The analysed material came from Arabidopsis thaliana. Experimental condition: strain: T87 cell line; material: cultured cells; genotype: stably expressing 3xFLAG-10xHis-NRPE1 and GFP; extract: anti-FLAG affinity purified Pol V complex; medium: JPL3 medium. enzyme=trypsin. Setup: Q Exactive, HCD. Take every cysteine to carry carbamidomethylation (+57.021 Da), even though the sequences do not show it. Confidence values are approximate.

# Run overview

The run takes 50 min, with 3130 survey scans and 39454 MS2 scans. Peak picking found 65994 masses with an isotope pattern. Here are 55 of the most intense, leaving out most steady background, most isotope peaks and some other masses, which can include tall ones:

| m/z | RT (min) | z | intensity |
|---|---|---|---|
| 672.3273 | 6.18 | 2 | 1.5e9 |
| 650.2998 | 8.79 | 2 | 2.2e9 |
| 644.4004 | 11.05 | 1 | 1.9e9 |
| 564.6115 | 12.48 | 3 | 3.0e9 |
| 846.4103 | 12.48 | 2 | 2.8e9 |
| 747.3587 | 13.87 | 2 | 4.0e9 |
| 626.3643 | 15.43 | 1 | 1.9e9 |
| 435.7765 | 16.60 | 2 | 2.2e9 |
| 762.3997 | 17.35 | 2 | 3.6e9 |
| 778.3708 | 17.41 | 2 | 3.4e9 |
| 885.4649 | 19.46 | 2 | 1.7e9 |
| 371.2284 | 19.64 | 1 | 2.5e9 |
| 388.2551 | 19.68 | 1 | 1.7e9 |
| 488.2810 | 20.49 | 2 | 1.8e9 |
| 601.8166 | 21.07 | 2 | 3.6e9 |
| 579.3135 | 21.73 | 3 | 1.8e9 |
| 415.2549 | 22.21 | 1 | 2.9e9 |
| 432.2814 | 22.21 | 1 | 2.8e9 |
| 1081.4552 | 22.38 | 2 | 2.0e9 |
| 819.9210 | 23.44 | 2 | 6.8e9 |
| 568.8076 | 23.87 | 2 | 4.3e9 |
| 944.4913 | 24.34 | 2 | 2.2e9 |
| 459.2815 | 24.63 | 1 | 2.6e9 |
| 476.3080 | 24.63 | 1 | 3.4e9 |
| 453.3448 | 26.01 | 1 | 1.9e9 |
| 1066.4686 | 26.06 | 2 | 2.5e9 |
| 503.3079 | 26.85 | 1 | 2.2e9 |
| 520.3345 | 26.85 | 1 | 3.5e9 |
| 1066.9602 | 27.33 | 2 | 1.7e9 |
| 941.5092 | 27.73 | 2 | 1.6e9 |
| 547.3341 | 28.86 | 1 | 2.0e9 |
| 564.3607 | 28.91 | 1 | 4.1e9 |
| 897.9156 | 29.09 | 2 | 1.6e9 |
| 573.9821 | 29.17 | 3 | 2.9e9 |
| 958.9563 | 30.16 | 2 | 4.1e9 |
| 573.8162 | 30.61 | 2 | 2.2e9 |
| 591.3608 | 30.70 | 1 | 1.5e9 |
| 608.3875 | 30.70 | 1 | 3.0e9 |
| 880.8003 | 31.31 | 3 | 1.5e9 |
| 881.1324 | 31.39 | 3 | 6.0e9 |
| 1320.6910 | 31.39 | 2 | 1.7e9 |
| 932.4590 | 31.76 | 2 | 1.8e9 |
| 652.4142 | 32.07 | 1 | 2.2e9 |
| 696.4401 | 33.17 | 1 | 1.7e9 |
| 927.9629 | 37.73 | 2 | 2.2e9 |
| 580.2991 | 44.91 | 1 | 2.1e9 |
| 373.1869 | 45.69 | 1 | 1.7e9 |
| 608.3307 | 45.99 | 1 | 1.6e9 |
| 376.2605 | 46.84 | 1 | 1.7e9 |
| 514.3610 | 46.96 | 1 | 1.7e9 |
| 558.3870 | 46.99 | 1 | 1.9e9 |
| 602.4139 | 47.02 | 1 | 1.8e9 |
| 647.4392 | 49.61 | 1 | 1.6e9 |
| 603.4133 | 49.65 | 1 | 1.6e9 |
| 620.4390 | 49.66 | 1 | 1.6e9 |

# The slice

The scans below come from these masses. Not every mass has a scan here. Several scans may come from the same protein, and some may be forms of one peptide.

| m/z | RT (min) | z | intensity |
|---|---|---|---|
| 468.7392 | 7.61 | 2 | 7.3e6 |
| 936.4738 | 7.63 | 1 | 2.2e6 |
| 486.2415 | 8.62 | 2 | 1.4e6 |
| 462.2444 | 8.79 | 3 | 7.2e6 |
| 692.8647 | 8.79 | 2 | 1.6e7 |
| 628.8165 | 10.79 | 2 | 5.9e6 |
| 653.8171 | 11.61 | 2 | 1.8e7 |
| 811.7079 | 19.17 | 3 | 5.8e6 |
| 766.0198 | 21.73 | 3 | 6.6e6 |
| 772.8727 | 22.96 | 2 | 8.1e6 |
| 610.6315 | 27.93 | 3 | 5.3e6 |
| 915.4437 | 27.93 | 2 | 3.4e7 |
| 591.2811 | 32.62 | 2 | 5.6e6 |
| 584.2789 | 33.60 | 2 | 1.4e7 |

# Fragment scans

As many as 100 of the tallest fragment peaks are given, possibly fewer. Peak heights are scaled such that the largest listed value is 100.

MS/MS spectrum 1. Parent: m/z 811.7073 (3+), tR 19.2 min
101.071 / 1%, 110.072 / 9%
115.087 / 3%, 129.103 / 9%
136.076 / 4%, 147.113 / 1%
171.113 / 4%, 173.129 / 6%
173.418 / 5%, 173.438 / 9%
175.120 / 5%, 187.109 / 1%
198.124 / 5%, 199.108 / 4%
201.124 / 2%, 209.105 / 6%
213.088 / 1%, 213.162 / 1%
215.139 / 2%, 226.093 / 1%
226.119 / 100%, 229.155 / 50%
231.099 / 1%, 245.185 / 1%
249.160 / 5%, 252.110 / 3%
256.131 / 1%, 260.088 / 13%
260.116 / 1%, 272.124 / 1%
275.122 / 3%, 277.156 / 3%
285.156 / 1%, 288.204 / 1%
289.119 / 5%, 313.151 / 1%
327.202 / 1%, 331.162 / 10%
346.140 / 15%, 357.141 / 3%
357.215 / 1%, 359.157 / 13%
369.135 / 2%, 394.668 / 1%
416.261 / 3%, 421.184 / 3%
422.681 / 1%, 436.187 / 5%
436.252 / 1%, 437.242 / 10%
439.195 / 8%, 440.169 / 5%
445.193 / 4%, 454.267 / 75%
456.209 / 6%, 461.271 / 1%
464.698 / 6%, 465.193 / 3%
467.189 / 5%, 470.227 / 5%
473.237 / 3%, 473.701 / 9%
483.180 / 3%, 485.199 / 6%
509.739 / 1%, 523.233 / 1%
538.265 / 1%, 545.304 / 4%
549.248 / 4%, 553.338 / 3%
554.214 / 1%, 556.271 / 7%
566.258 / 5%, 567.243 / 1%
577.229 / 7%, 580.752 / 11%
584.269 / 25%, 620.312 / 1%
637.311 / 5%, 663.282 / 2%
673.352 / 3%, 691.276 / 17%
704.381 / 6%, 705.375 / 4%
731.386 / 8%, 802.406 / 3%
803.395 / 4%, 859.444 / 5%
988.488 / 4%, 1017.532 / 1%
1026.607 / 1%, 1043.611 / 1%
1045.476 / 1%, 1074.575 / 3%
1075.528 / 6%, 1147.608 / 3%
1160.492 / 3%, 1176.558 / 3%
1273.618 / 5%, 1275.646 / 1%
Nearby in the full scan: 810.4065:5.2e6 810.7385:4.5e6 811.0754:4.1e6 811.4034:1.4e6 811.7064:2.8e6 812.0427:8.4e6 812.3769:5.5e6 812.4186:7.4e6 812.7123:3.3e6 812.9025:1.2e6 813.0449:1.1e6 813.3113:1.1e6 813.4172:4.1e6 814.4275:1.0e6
What each peak is:
m/z 175.120: y1 +R
m/z 288.204: y2 +I
m/z 416.261: y3 +Q
m/z 545.304: y4 +E
m/z 731.386: y5 +W
m/z 859.444: y6 +Q
m/z 988.488: y7 +E
m/z 1075.528: y8 +S
m/z 538.265: y8(2+)
m/z 1176.558: y9 +T
m/z 1273.618: y10 +P
m/z 637.311: y10(2+)
m/z 209.105: b2 +HA
m/z 369.135: b3 +C
m/z 440.169: b4 +A
m/z 577.229: b5 +H
m/z 289.119: b5(2+)
m/z 691.276: b6 +N
m/z 346.140: b6(2+)
m/z 394.668: b7(2+) +P
m/z 445.193: b8(2+) +T
m/z 473.701: b9(2+) +G
m/z 1045.476: b10 +V
m/z 523.233: b10(2+)
m/z 1160.492: b11 +D
m/z 580.752: b11(2+)
m/z 436.187: b8-H2O(2+)
m/z 464.698: b9-H2O(2+)
m/z 465.193: b9-NH3(2+)
m/z 663.282: a6
m/z 256.131: int. PTG
m/z 272.124: int. GVD
m/z 313.151: int. NPT
m/z 470.227: int. PTGVD
m/z 483.180: int. CAHN
m/z 101.071: Q immonium
m/z 110.072: H immonium
Candidate sequences:
- HACAHNPTGVDPTSEQWEQIR (confident, 99%)

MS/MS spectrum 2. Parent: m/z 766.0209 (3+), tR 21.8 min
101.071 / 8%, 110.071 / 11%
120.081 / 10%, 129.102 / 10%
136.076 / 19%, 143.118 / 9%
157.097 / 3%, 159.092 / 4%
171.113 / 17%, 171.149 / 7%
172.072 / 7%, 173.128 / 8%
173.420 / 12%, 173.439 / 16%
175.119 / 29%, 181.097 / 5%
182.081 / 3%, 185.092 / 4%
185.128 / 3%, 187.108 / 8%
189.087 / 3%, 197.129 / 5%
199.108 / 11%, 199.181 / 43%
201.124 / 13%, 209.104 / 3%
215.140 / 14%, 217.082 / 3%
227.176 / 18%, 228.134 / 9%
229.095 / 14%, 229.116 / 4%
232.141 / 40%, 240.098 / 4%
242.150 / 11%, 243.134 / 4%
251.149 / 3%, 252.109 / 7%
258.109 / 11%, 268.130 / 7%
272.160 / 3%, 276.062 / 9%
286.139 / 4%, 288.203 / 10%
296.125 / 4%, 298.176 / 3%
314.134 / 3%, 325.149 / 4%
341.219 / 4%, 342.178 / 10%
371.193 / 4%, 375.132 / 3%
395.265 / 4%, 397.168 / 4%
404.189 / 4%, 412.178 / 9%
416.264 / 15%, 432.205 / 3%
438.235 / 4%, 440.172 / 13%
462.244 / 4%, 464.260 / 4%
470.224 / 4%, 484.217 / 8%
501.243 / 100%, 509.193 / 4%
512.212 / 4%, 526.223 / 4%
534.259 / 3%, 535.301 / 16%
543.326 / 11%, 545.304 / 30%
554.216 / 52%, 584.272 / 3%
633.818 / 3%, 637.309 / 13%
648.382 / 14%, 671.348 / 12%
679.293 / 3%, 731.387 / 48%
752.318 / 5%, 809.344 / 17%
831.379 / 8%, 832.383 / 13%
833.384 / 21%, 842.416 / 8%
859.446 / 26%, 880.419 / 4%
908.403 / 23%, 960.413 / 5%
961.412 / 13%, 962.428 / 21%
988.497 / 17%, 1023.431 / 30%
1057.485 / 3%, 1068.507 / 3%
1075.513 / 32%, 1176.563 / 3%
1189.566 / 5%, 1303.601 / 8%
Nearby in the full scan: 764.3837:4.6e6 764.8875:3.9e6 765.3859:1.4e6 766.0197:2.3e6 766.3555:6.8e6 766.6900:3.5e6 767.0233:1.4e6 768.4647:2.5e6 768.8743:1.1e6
Compared with scan 1, the neutral mass is about 137.06 Da lighter. The peaks in common include scan 1's y3, y4, y5, y6, y7, y8, y9 and y10(2+). Shifted by that mass, divided by the ion's charge: scan 1's b5 to 440.172 (b4 here), b6 to 554.216 (b5 here), b10 to 908.403 (b9 here), b11 to 1023.431 (b10 here), b11(2+) to 512.212 (b10(2+) here).
What each peak is:
m/z 175.119: y1 +R
m/z 288.203: y2 +I
m/z 416.264: y3 +Q
m/z 545.304: y4 +E
m/z 731.387: y5 +W
m/z 859.446: y6 +Q
m/z 988.497: y7 +E
m/z 1075.513: y8 +S
m/z 1176.563: y9 +T
m/z 637.309: y10(2+) +P
m/z 440.172: b4
m/z 554.216: b5 +N
m/z 752.318: b7 +PT
m/z 809.344: b8 +G
m/z 908.403: b9 +V
m/z 1023.431: b10 +D
m/z 512.212: b10(2+)
m/z 842.416: y6-NH3
m/z 412.178: a4
m/z 526.223: a5
m/z 268.130: int. PTS-H2O
m/z 286.139: int. PTS
m/z 296.125: int. DPT-H2O
m/z 314.134: int. DPT
m/z 371.193: int. EQI
m/z 470.224: int. PTGVD
m/z 101.071: Q immonium
m/z 110.071: H immonium
m/z 159.092: W immonium
Candidate sequences:
- ACAHNPTGVDPTSEQWEQIR (confident, 99%)

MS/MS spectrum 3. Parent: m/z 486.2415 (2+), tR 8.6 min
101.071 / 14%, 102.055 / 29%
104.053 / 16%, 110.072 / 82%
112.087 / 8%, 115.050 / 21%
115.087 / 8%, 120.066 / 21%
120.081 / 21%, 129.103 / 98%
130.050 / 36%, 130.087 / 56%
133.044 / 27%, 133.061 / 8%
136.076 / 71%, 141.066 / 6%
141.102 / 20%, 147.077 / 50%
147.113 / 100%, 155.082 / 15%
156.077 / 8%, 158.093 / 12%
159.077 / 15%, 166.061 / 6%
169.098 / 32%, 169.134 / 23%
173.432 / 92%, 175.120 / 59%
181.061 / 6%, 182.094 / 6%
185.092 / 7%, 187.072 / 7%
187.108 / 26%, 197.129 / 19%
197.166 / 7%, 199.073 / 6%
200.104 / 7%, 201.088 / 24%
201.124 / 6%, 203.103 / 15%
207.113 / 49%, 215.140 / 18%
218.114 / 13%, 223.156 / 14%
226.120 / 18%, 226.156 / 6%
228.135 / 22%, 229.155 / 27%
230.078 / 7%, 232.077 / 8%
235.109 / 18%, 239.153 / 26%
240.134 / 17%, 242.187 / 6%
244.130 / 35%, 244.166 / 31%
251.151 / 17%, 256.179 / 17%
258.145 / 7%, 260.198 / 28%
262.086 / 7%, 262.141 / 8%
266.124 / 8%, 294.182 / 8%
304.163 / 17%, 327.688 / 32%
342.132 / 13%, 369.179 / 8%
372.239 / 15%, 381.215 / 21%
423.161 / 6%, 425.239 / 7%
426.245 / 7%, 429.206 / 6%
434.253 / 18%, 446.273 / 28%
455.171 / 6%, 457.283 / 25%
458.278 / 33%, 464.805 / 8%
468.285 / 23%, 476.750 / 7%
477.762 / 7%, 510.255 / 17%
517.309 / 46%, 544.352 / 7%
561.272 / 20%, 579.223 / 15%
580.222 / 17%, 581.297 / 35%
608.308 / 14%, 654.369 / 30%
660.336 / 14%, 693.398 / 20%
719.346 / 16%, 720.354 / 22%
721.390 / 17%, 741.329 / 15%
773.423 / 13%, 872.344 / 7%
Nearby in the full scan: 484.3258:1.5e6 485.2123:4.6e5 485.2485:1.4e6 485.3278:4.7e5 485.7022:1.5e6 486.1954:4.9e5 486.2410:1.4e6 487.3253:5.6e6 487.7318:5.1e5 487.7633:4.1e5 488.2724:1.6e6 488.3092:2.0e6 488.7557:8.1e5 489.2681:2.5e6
What each peak is:
m/z 175.120: y1 +R
m/z 446.273: y4 +AVT
m/z 517.309: y5 +A
m/z 654.369: y6 +H
m/z 327.688: y6(2+)
m/z 187.072: b2 +DA
m/z 455.171: b4 +MH
m/z 158.093: y1-NH3
m/z 159.077: a2
m/z 104.053: M immonium
m/z 110.072: H immonium
m/z 112.087: R-NH3 immonium
Candidate sequences:
- DAMHAAVTR (likely, 70%)

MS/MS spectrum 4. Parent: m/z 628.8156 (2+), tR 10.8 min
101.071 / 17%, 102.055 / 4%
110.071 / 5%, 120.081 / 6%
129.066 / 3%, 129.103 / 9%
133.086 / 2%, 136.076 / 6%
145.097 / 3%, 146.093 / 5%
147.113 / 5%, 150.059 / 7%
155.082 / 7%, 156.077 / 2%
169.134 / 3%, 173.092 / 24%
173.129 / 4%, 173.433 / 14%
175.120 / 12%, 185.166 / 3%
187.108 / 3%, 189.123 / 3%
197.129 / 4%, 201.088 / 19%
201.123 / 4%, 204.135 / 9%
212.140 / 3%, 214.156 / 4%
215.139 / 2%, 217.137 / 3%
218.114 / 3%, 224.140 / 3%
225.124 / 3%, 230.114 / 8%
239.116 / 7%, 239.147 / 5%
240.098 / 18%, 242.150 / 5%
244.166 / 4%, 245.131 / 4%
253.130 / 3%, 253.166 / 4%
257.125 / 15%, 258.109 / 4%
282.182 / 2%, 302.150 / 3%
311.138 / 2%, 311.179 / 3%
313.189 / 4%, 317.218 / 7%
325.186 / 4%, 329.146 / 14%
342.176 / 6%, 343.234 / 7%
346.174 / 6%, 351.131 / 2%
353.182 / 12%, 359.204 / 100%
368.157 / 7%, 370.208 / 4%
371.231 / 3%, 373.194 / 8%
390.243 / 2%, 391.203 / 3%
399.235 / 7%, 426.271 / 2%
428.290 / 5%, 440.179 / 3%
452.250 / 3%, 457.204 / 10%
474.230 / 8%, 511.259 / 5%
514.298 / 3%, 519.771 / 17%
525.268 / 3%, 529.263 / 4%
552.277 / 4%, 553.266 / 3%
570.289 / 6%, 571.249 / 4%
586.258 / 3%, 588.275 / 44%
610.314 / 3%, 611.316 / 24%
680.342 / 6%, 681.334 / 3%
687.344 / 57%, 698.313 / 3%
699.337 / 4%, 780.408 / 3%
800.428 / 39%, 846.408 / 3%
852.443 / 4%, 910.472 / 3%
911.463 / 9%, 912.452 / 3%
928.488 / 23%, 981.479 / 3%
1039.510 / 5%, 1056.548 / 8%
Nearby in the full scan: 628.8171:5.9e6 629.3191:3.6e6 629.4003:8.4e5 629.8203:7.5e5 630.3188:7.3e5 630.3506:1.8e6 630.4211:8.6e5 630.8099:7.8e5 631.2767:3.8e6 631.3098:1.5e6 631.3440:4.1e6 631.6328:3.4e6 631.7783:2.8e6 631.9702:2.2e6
What each peak is:
m/z 175.120: y1 +R
m/z 359.204: y3 +PS
m/z 474.230: y4 +D
m/z 588.275: y5 +N
m/z 687.344: y6 +V
m/z 800.428: y7 +L
m/z 928.488: y8 +Q
m/z 1056.548: y9 +Q
m/z 201.088: b2 +AE
m/z 329.146: b3 +Q
m/z 457.204: b4 +Q
m/z 570.289: b5 +L
m/z 342.176: y3-NH3
m/z 571.249: y5-NH3
m/z 910.472: y8-H2O
m/z 911.463: y8-NH3
m/z 1039.510: y9-NH3
m/z 519.771: y9-H2O(2+)
m/z 311.138: b3-H2O
m/z 440.179: b4-NH3
m/z 552.277: b5-H2O
m/z 553.266: b5-NH3
m/z 173.092: a2
m/z 214.156: int. QL-CO
m/z 230.114: int. EQ-CO
m/z 240.098: int. EQ-H2O
m/z 242.150: int. QL
m/z 257.125: int. QQ
m/z 258.109: int. EQ
m/z 370.208: int. QQL
m/z 101.071: Q immonium
m/z 102.055: E immonium
Candidate sequences:
- AEQQLVNDPSR (confident, 99%)

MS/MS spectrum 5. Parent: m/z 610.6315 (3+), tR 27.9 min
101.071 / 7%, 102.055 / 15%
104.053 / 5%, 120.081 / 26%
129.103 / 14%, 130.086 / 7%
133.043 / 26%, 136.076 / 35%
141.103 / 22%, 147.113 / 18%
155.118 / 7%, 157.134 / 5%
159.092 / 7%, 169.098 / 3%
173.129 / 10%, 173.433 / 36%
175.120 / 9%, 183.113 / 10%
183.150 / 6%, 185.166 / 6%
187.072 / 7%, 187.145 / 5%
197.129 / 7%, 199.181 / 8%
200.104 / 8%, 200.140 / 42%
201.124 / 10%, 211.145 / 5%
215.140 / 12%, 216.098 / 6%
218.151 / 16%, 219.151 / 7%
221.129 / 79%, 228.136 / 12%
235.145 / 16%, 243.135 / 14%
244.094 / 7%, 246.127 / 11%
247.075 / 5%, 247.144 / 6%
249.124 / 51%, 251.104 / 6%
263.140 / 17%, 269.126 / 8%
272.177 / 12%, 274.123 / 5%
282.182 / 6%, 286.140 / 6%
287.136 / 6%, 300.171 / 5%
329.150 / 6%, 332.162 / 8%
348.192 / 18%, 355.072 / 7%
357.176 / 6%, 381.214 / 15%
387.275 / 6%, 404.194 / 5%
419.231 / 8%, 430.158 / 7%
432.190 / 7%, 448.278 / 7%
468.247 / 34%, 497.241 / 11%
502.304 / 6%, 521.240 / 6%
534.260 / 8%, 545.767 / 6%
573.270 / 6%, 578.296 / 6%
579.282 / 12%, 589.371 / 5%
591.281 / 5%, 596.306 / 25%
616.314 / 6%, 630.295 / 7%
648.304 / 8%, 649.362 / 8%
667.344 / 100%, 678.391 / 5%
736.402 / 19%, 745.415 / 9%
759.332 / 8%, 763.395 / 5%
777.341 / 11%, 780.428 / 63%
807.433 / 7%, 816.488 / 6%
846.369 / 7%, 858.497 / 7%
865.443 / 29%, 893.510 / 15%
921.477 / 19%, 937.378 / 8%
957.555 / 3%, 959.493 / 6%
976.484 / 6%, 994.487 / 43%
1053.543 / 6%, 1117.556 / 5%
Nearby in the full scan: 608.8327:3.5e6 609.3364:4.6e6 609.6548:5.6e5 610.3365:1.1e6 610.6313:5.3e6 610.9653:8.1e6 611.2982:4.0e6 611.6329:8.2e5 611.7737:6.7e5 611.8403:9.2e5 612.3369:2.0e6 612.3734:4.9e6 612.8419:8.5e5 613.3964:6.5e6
What each peak is:
m/z 147.113: y1 +K
m/z 218.151: y2 +A
m/z 381.214: y3 +Y
m/z 468.247: y4 +S
m/z 596.306: y5 +Q
m/z 667.344: y6 +A
m/z 780.428: y7 +I
m/z 893.510: y8 +L
m/z 1053.543: y9 +C
m/z 249.124: b2 +TF
m/z 348.192: b3 +V
m/z 419.231: b4 +A
m/z 534.260: b5 +D
m/z 591.281: b6 +G
m/z 648.304: b7 +G
m/z 777.341: b8 +E
m/z 937.378: b9 +C
m/z 129.103: y1-H2O
m/z 130.086: y1-NH3
m/z 200.140: y2-H2O
m/z 201.124: y2-NH3
m/z 578.296: y5-H2O
m/z 579.282: y5-NH3
m/z 763.395: y7-NH3
m/z 573.270: b6-H2O
m/z 630.295: b7-H2O
m/z 759.332: b8-H2O
m/z 221.129: a2
m/z 187.072: int. AD
m/z 200.104: int. AQ
m/z 216.098: int. QS
m/z 219.151: int. FV-CO
m/z 244.094: int. ADG
m/z 246.127: int. CL-CO
m/z 247.144: int. FV
m/z 251.104: int. SY
m/z 269.126: int. AQS-H2O
m/z 274.123: int. CL
m/z 286.140: int. VAD
m/z 287.136: int. AQS
m/z 101.071: Q immonium
m/z 102.055: E immonium
m/z 120.081: F immonium
m/z 133.043: C(cam) immonium
m/z 136.076: Y immonium
Candidate sequences:
- TFVADGGECLIAQSYAK (confident, 99%)

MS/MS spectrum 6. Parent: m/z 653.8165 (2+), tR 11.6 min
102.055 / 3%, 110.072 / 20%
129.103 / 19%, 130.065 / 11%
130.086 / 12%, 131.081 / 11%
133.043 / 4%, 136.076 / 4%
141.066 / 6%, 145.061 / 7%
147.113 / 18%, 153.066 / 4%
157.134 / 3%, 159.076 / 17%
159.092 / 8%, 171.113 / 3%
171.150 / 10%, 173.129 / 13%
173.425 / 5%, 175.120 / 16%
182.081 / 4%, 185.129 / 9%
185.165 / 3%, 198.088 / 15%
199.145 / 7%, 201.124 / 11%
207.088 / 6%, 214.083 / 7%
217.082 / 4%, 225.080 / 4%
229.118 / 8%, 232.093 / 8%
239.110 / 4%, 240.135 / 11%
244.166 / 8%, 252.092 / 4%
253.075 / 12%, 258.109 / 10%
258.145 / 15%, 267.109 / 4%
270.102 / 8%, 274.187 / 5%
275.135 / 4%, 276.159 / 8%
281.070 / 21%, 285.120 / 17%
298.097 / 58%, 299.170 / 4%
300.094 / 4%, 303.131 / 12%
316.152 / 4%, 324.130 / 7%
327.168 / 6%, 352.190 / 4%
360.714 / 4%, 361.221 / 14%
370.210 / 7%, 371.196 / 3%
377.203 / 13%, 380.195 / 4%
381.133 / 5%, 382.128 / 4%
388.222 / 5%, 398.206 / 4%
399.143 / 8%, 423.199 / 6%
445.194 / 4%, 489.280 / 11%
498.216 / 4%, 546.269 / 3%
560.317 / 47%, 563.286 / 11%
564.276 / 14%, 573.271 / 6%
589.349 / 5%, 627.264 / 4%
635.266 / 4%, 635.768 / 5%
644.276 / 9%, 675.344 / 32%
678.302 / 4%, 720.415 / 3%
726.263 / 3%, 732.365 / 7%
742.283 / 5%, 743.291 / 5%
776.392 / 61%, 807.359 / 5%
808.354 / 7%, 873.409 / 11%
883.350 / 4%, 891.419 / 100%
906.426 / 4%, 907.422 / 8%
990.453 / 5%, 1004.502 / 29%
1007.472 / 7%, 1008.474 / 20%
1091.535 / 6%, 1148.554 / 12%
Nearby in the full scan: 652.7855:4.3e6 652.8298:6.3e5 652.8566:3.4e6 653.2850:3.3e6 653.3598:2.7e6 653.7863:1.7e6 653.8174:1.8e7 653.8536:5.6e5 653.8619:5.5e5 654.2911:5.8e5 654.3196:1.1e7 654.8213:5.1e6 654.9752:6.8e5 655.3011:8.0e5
What each peak is:
m/z 175.120: y1 +R
m/z 274.187: y2 +V
m/z 361.221: y3 +S
m/z 489.280: y4 +Q
m/z 560.317: y5 +A
m/z 675.344: y6 +D
m/z 776.392: y7 +T
m/z 891.419: y8 +D
m/z 1004.502: y9 +L
m/z 1091.535: y10 +S
m/z 546.269: y10(2+)
m/z 1148.554: y11 +G
m/z 159.076: b2 +AS
m/z 303.131: b4 +GS
m/z 873.409: y8-H2O
m/z 141.066: b2-H2O
m/z 198.088: b3-H2O
m/z 285.120: b4-H2O
m/z 398.206: b5-H2O
m/z 131.081: a2
m/z 275.135: a4
m/z 145.061: int. SG
m/z 173.129: int. SL-CO
m/z 201.124: int. SL
m/z 214.083: int. SGS-H2O
m/z 217.082: int. DT
m/z 229.118: int. LD
m/z 232.093: int. SGS
m/z 240.135: int. GSL-H2O
m/z 258.145: int. GSL
m/z 316.152: int. SLD
m/z 445.194: int. LDTD
Candidate sequences:
- ASGSLDTDAQSVR (confident, 99%)

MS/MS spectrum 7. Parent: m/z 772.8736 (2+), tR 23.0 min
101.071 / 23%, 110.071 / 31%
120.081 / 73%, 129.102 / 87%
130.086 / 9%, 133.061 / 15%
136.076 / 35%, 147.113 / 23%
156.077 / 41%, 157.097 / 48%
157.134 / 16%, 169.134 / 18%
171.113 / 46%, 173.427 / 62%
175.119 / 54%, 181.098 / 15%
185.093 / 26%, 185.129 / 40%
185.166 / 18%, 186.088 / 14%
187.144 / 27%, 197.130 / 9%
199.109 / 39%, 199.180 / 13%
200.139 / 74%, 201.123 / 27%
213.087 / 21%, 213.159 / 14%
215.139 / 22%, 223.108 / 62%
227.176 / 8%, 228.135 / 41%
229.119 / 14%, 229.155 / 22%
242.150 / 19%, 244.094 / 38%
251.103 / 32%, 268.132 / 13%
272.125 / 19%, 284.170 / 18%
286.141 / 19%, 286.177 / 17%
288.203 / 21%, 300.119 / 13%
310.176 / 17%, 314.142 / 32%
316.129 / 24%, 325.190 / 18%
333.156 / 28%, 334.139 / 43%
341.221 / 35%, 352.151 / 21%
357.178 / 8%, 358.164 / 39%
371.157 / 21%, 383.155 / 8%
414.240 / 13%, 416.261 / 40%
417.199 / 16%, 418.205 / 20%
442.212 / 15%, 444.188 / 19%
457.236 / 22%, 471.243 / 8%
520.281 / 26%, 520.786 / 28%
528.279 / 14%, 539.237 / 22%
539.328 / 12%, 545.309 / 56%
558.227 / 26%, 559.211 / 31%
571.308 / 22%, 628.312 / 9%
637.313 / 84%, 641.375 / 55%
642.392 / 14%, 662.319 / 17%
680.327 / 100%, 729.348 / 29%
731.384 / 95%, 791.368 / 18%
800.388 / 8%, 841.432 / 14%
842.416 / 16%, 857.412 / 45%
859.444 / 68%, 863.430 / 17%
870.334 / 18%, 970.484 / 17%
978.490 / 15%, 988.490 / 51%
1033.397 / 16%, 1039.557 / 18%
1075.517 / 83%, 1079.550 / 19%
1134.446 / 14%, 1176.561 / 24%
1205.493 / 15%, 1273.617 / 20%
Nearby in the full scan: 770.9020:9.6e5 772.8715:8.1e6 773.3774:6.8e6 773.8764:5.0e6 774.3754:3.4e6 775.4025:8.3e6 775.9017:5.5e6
Relative to scan 2, this peptide measures about 751.31 Da lighter. Shared peaks include that scan's y3, y4, y5, y6, y7, y8, y9 and y10(2+). Shifted by that mass: scan 2's b9 to 157.097 (b2 here), b10 to 272.125 (b3 here).
What each peak is:
m/z 175.119: y1 +R
m/z 288.203: y2 +I
m/z 416.261: y3 +Q
m/z 545.309: y4 +E
m/z 731.384: y5 +W
m/z 859.444: y6 +Q
m/z 988.490: y7 +E
m/z 1075.517: y8 +S
m/z 1176.561: y9 +T
m/z 1273.617: y10 +P
m/z 637.313: y10(2+)
m/z 157.097: b2 +GV
m/z 272.125: b3 +D
m/z 528.279: y4-NH3
m/z 841.432: y6-H2O
m/z 842.416: y6-NH3
m/z 970.484: y7-H2O
m/z 628.312: y10-H2O(2+)
m/z 129.102: a2
m/z 268.132: int. PTS-H2O
m/z 286.141: int. PTS
m/z 444.188: int. EQW
m/z 101.071: Q immonium
Candidate sequences:
- GVDPTSEQWEQIR (confident, 99%)

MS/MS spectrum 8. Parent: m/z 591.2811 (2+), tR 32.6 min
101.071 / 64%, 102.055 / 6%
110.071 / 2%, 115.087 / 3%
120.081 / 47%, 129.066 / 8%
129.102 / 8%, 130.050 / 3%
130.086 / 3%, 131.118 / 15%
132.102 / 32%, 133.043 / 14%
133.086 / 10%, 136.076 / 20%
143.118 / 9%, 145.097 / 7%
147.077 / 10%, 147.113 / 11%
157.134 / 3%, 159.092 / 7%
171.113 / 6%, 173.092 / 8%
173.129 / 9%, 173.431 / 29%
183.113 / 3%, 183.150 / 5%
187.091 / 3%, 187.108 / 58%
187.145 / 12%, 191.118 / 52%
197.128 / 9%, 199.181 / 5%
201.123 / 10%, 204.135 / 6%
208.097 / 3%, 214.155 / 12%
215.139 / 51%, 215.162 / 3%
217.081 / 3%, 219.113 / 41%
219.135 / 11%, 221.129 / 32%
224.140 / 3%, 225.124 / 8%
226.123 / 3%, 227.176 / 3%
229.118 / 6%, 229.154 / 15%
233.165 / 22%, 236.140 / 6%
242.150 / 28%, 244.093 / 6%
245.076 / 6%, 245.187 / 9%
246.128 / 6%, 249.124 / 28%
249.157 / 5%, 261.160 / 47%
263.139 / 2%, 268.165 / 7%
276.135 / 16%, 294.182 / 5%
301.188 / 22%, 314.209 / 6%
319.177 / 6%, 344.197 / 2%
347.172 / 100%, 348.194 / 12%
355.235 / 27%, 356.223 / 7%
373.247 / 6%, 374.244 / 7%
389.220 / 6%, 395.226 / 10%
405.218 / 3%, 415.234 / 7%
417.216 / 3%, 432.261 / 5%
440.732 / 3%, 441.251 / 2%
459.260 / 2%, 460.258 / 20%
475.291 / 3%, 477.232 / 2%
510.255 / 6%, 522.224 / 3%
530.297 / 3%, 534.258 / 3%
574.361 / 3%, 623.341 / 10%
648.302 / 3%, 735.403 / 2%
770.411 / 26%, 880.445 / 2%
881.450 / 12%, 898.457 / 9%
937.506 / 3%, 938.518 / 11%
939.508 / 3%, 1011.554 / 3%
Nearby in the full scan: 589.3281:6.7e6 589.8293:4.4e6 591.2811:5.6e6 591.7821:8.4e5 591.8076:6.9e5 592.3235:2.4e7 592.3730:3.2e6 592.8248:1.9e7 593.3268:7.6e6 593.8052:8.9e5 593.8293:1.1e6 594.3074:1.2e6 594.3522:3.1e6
Compared with scan 5, the neutral mass is about 648.33 Da lighter. Recurring here: that scan's b2, b3, b5 and b7. Moved by the same mass: scan 5's y7 to 132.102 (y1 here), y8 to 245.187 (y2 here), y9 to 405.218 (y3 here).
What each peak is:
m/z 132.102: y1 +I
m/z 245.187: y2 +L
m/z 405.218: y3 +C
m/z 249.124: b2 +TF
m/z 348.194: b3 +V
m/z 534.258: b5 +AD
m/z 648.302: b7 +GG
m/z 227.176: y2-H2O
m/z 221.129: a2
m/z 102.055: E immonium
m/z 120.081: F immonium
m/z 133.043: C(cam) immonium
Candidate sequences:
- TFVADGGECLI (likely, 80%)

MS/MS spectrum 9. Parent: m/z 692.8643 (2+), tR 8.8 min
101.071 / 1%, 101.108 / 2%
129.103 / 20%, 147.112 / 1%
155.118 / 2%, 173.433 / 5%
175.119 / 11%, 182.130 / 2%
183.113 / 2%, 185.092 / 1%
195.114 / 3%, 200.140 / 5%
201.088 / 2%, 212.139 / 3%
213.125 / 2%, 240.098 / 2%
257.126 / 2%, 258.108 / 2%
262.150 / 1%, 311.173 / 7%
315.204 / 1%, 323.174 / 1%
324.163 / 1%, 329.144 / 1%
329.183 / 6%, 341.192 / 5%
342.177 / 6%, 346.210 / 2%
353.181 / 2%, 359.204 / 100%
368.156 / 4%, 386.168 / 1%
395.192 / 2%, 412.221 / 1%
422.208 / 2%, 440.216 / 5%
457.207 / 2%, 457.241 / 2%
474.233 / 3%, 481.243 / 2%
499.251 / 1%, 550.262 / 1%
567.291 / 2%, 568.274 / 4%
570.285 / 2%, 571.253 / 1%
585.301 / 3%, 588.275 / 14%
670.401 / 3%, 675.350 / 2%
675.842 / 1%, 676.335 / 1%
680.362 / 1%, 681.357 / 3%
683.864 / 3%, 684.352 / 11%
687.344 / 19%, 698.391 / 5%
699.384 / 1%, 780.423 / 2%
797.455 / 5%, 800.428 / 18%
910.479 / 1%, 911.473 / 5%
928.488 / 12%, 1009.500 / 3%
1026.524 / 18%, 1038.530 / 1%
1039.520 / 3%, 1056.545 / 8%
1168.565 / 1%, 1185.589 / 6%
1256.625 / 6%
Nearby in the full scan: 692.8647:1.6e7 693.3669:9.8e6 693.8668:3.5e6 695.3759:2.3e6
Against scan 4, the neutral mass is about 128.10 Da heavier. Shared peaks include that scan's y1, y3, y4, y5, y6, y7, y8 and y9. Shifted by that mass: that scan's b2 to 329.183 (b3 here), b3 to 457.241 (b4 here), b4 to 585.301 (b5 here), b5 to 698.391 (b6 here).
What each peak is:
m/z 175.119: y1 +R
m/z 262.150: y2 +S
m/z 359.204: y3 +P
m/z 474.233: y4 +D
m/z 588.275: y5 +N
m/z 687.344: y6 +V
m/z 800.428: y7 +L
m/z 928.488: y8 +Q
m/z 1056.545: y9 +Q
m/z 1185.589: y10 +E
m/z 1256.625: y11 +A
m/z 200.140: b2 +KA
m/z 329.183: b3 +E
m/z 457.241: b4 +Q
m/z 585.301: b5 +Q
m/z 698.391: b6 +L
m/z 797.455: b7 +V
m/z 1026.524: b9 +ND
m/z 341.192: y3-H2O
m/z 342.177: y3-NH3
m/z 457.207: y4-NH3
m/z 571.253: y5-NH3
m/z 910.479: y8-H2O
m/z 1038.530: y9-H2O
m/z 1039.520: y9-NH3
m/z 1168.565: y10-NH3
m/z 182.130: b2-H2O
m/z 183.113: b2-NH3
m/z 311.173: b3-H2O
m/z 440.216: b4-NH3
m/z 567.291: b5-H2O
m/z 568.274: b5-NH3
m/z 681.357: b6-NH3
m/z 780.423: b7-NH3
m/z 1009.500: b9-NH3
m/z 101.108: a1
m/z 683.864: parent-H2O(2+)
m/z 684.352: parent-NH3(2+)
m/z 185.092: int. PS
m/z 201.088: int. AE
m/z 240.098: int. EQ-H2O
m/z 257.126: int. QQ
m/z 258.108: int. EQ
m/z 329.144: int. AEQ
m/z 368.156: int. EQQ-H2O
m/z 386.168: int. EQQ
m/z 499.251: int. EQQL
m/z 101.071: Q immonium
Candidate sequences:
- KAEQQLVNDPSR (confident, 99%)

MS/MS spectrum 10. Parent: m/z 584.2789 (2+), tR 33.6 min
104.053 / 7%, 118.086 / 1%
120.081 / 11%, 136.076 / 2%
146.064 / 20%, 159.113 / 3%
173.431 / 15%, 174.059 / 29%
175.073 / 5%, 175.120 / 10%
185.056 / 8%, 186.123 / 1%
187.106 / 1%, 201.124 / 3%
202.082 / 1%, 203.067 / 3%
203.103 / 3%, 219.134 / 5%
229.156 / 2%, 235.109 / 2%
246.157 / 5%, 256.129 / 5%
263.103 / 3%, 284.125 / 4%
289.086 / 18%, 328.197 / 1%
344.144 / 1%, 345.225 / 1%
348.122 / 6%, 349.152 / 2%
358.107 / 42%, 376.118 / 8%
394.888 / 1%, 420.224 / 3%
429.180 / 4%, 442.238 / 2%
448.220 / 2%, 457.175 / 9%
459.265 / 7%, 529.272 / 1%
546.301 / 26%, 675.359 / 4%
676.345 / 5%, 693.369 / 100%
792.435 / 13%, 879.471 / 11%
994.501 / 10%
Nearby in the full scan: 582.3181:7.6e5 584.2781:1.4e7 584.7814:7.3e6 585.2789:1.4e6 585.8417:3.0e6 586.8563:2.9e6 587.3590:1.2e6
What each peak is:
m/z 175.120: y1 +R
m/z 246.157: y2 +A
m/z 345.225: y3 +V
m/z 459.265: y4 +N
m/z 546.301: y5 +S
m/z 693.369: y6 +F
m/z 792.435: y7 +V
m/z 879.471: y8 +S
m/z 994.501: y9 +D
m/z 174.059: b1 +[Acetyl]-M
m/z 289.086: b2 +D
m/z 376.118: b3 +S
m/z 328.197: y3-NH3
m/z 442.238: y4-NH3
m/z 529.272: y5-NH3
m/z 675.359: y6-H2O
m/z 676.345: y6-NH3
m/z 358.107: b3-H2O
m/z 457.175: b4-H2O
m/z 146.064: a1
m/z 348.122: a3
m/z 159.113: int. SV-CO
m/z 175.073: int. DS-CO
m/z 185.056: int. DS-H2O
m/z 187.106: int. SV
m/z 202.082: int. SN
m/z 203.067: int. DS
m/z 235.109: int. FS
m/z 349.152: int. FSN
m/z 448.220: int. VFSN
m/z 104.053: M immonium
m/z 120.081: F immonium
Candidate sequences:
- [Acetyl]-MDSVFSNVAR (confident, 99%)

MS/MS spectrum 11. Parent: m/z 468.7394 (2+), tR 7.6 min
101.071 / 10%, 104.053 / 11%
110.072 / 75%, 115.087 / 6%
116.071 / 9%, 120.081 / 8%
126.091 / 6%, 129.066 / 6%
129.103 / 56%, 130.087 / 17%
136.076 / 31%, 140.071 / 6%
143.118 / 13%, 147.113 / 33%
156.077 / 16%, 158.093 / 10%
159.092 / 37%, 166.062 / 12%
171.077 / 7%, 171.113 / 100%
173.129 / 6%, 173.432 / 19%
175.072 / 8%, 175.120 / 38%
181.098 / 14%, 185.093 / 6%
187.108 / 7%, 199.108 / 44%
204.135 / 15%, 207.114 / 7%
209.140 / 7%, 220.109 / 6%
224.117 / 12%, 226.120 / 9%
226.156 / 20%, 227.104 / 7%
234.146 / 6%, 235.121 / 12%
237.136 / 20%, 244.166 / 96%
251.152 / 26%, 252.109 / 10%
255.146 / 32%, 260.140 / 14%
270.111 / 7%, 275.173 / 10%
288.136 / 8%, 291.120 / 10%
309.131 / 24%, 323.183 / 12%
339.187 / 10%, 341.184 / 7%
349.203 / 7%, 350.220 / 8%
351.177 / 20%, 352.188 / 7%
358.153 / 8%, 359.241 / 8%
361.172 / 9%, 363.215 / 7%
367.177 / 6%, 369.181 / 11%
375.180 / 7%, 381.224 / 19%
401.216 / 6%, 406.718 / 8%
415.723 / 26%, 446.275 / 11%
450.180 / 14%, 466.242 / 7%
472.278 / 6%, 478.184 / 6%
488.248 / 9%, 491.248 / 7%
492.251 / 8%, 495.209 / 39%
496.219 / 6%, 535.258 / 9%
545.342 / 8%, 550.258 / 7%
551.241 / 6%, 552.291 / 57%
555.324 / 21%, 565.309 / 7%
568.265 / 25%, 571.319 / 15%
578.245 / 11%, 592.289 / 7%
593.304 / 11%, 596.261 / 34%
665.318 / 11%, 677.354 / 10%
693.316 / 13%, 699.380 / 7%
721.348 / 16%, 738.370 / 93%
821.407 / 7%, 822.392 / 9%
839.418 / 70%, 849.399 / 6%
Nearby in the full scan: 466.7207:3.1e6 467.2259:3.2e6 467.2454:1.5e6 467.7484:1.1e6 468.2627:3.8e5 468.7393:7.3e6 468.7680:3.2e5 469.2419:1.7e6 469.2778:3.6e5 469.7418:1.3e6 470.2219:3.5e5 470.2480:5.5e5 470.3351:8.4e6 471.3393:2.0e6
What each peak is:
m/z 147.113: y1 +K
m/z 244.166: y2 +P
m/z 381.224: y3 +H
m/z 552.291: y5 +GN
m/z 738.370: y6 +W
m/z 839.418: y7 +T
m/z 199.108: b2 +PT
m/z 693.316: b6
m/z 129.103: y1-H2O
m/z 130.087: y1-NH3
m/z 226.156: y2-H2O
m/z 363.215: y3-H2O
m/z 535.258: y5-NH3
m/z 721.348: y6-NH3
m/z 361.172: y6-NH3(2+)
m/z 821.407: y7-H2O
m/z 822.392: y7-NH3
m/z 181.098: b2-H2O
m/z 367.177: b3-H2O
m/z 171.113: a2
m/z 665.318: a6
m/z 235.121: int. HP
m/z 252.109: int. NH
m/z 260.140: int. TW-CO
m/z 288.136: int. TW
m/z 309.131: int. GNH
m/z 358.153: int. WGN
m/z 495.209: int. WGNH
m/z 110.072: H immonium
m/z 159.092: W immonium
Candidate sequences:
- PTWGNHPK (confident, 99%)

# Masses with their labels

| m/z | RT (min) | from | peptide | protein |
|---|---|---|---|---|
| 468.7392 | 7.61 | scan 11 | PTWGNHPK | ASP2 (or a close relative) |
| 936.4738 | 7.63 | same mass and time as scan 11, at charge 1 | PTWGNHPK | ASP2 (or a close relative) |
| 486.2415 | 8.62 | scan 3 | DAMHAAVTR (uncertain) | ASP2, if the peptide is right |
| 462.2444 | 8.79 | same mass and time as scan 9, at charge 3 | KAEQQLVNDPSR | ASP2 |
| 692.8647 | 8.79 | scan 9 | KAEQQLVNDPSR | ASP2 |
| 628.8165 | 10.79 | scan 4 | AEQQLVNDPSR | ASP2 |
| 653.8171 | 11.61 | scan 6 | ASGSLDTDAQSVR | ASP2 |
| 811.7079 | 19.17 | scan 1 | HACAHNPTGVDPTSEQWEQIR | ASP2 |
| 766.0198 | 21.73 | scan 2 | ACAHNPTGVDPTSEQWEQIR | ASP2 |
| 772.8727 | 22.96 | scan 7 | GVDPTSEQWEQIR | ASP2 |
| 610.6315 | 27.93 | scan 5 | TFVADGGECLIAQSYAK | ASP2 |
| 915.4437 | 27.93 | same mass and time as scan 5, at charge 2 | TFVADGGECLIAQSYAK | ASP2 |
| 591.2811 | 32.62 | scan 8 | TFVADGGECLI (uncertain) | ASP2, if the peptide is right |
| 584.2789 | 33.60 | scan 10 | [Acetyl]-MDSVFSNVAR | ASP2 |

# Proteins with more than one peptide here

- Scans 1, 2, 4, 5, 6, 7, 9, 10 and 11: 9 peptides of Aspartate aminotransferase, cytoplasmic isozyme 1 (ASP2, P46645). These scans cover residues 1-10, 54-65, 132-139, 182-202 and 222-251 of its 405 residues. 1 of the peptides could also come from a close relative. Scans 3 and 8 may belong here too.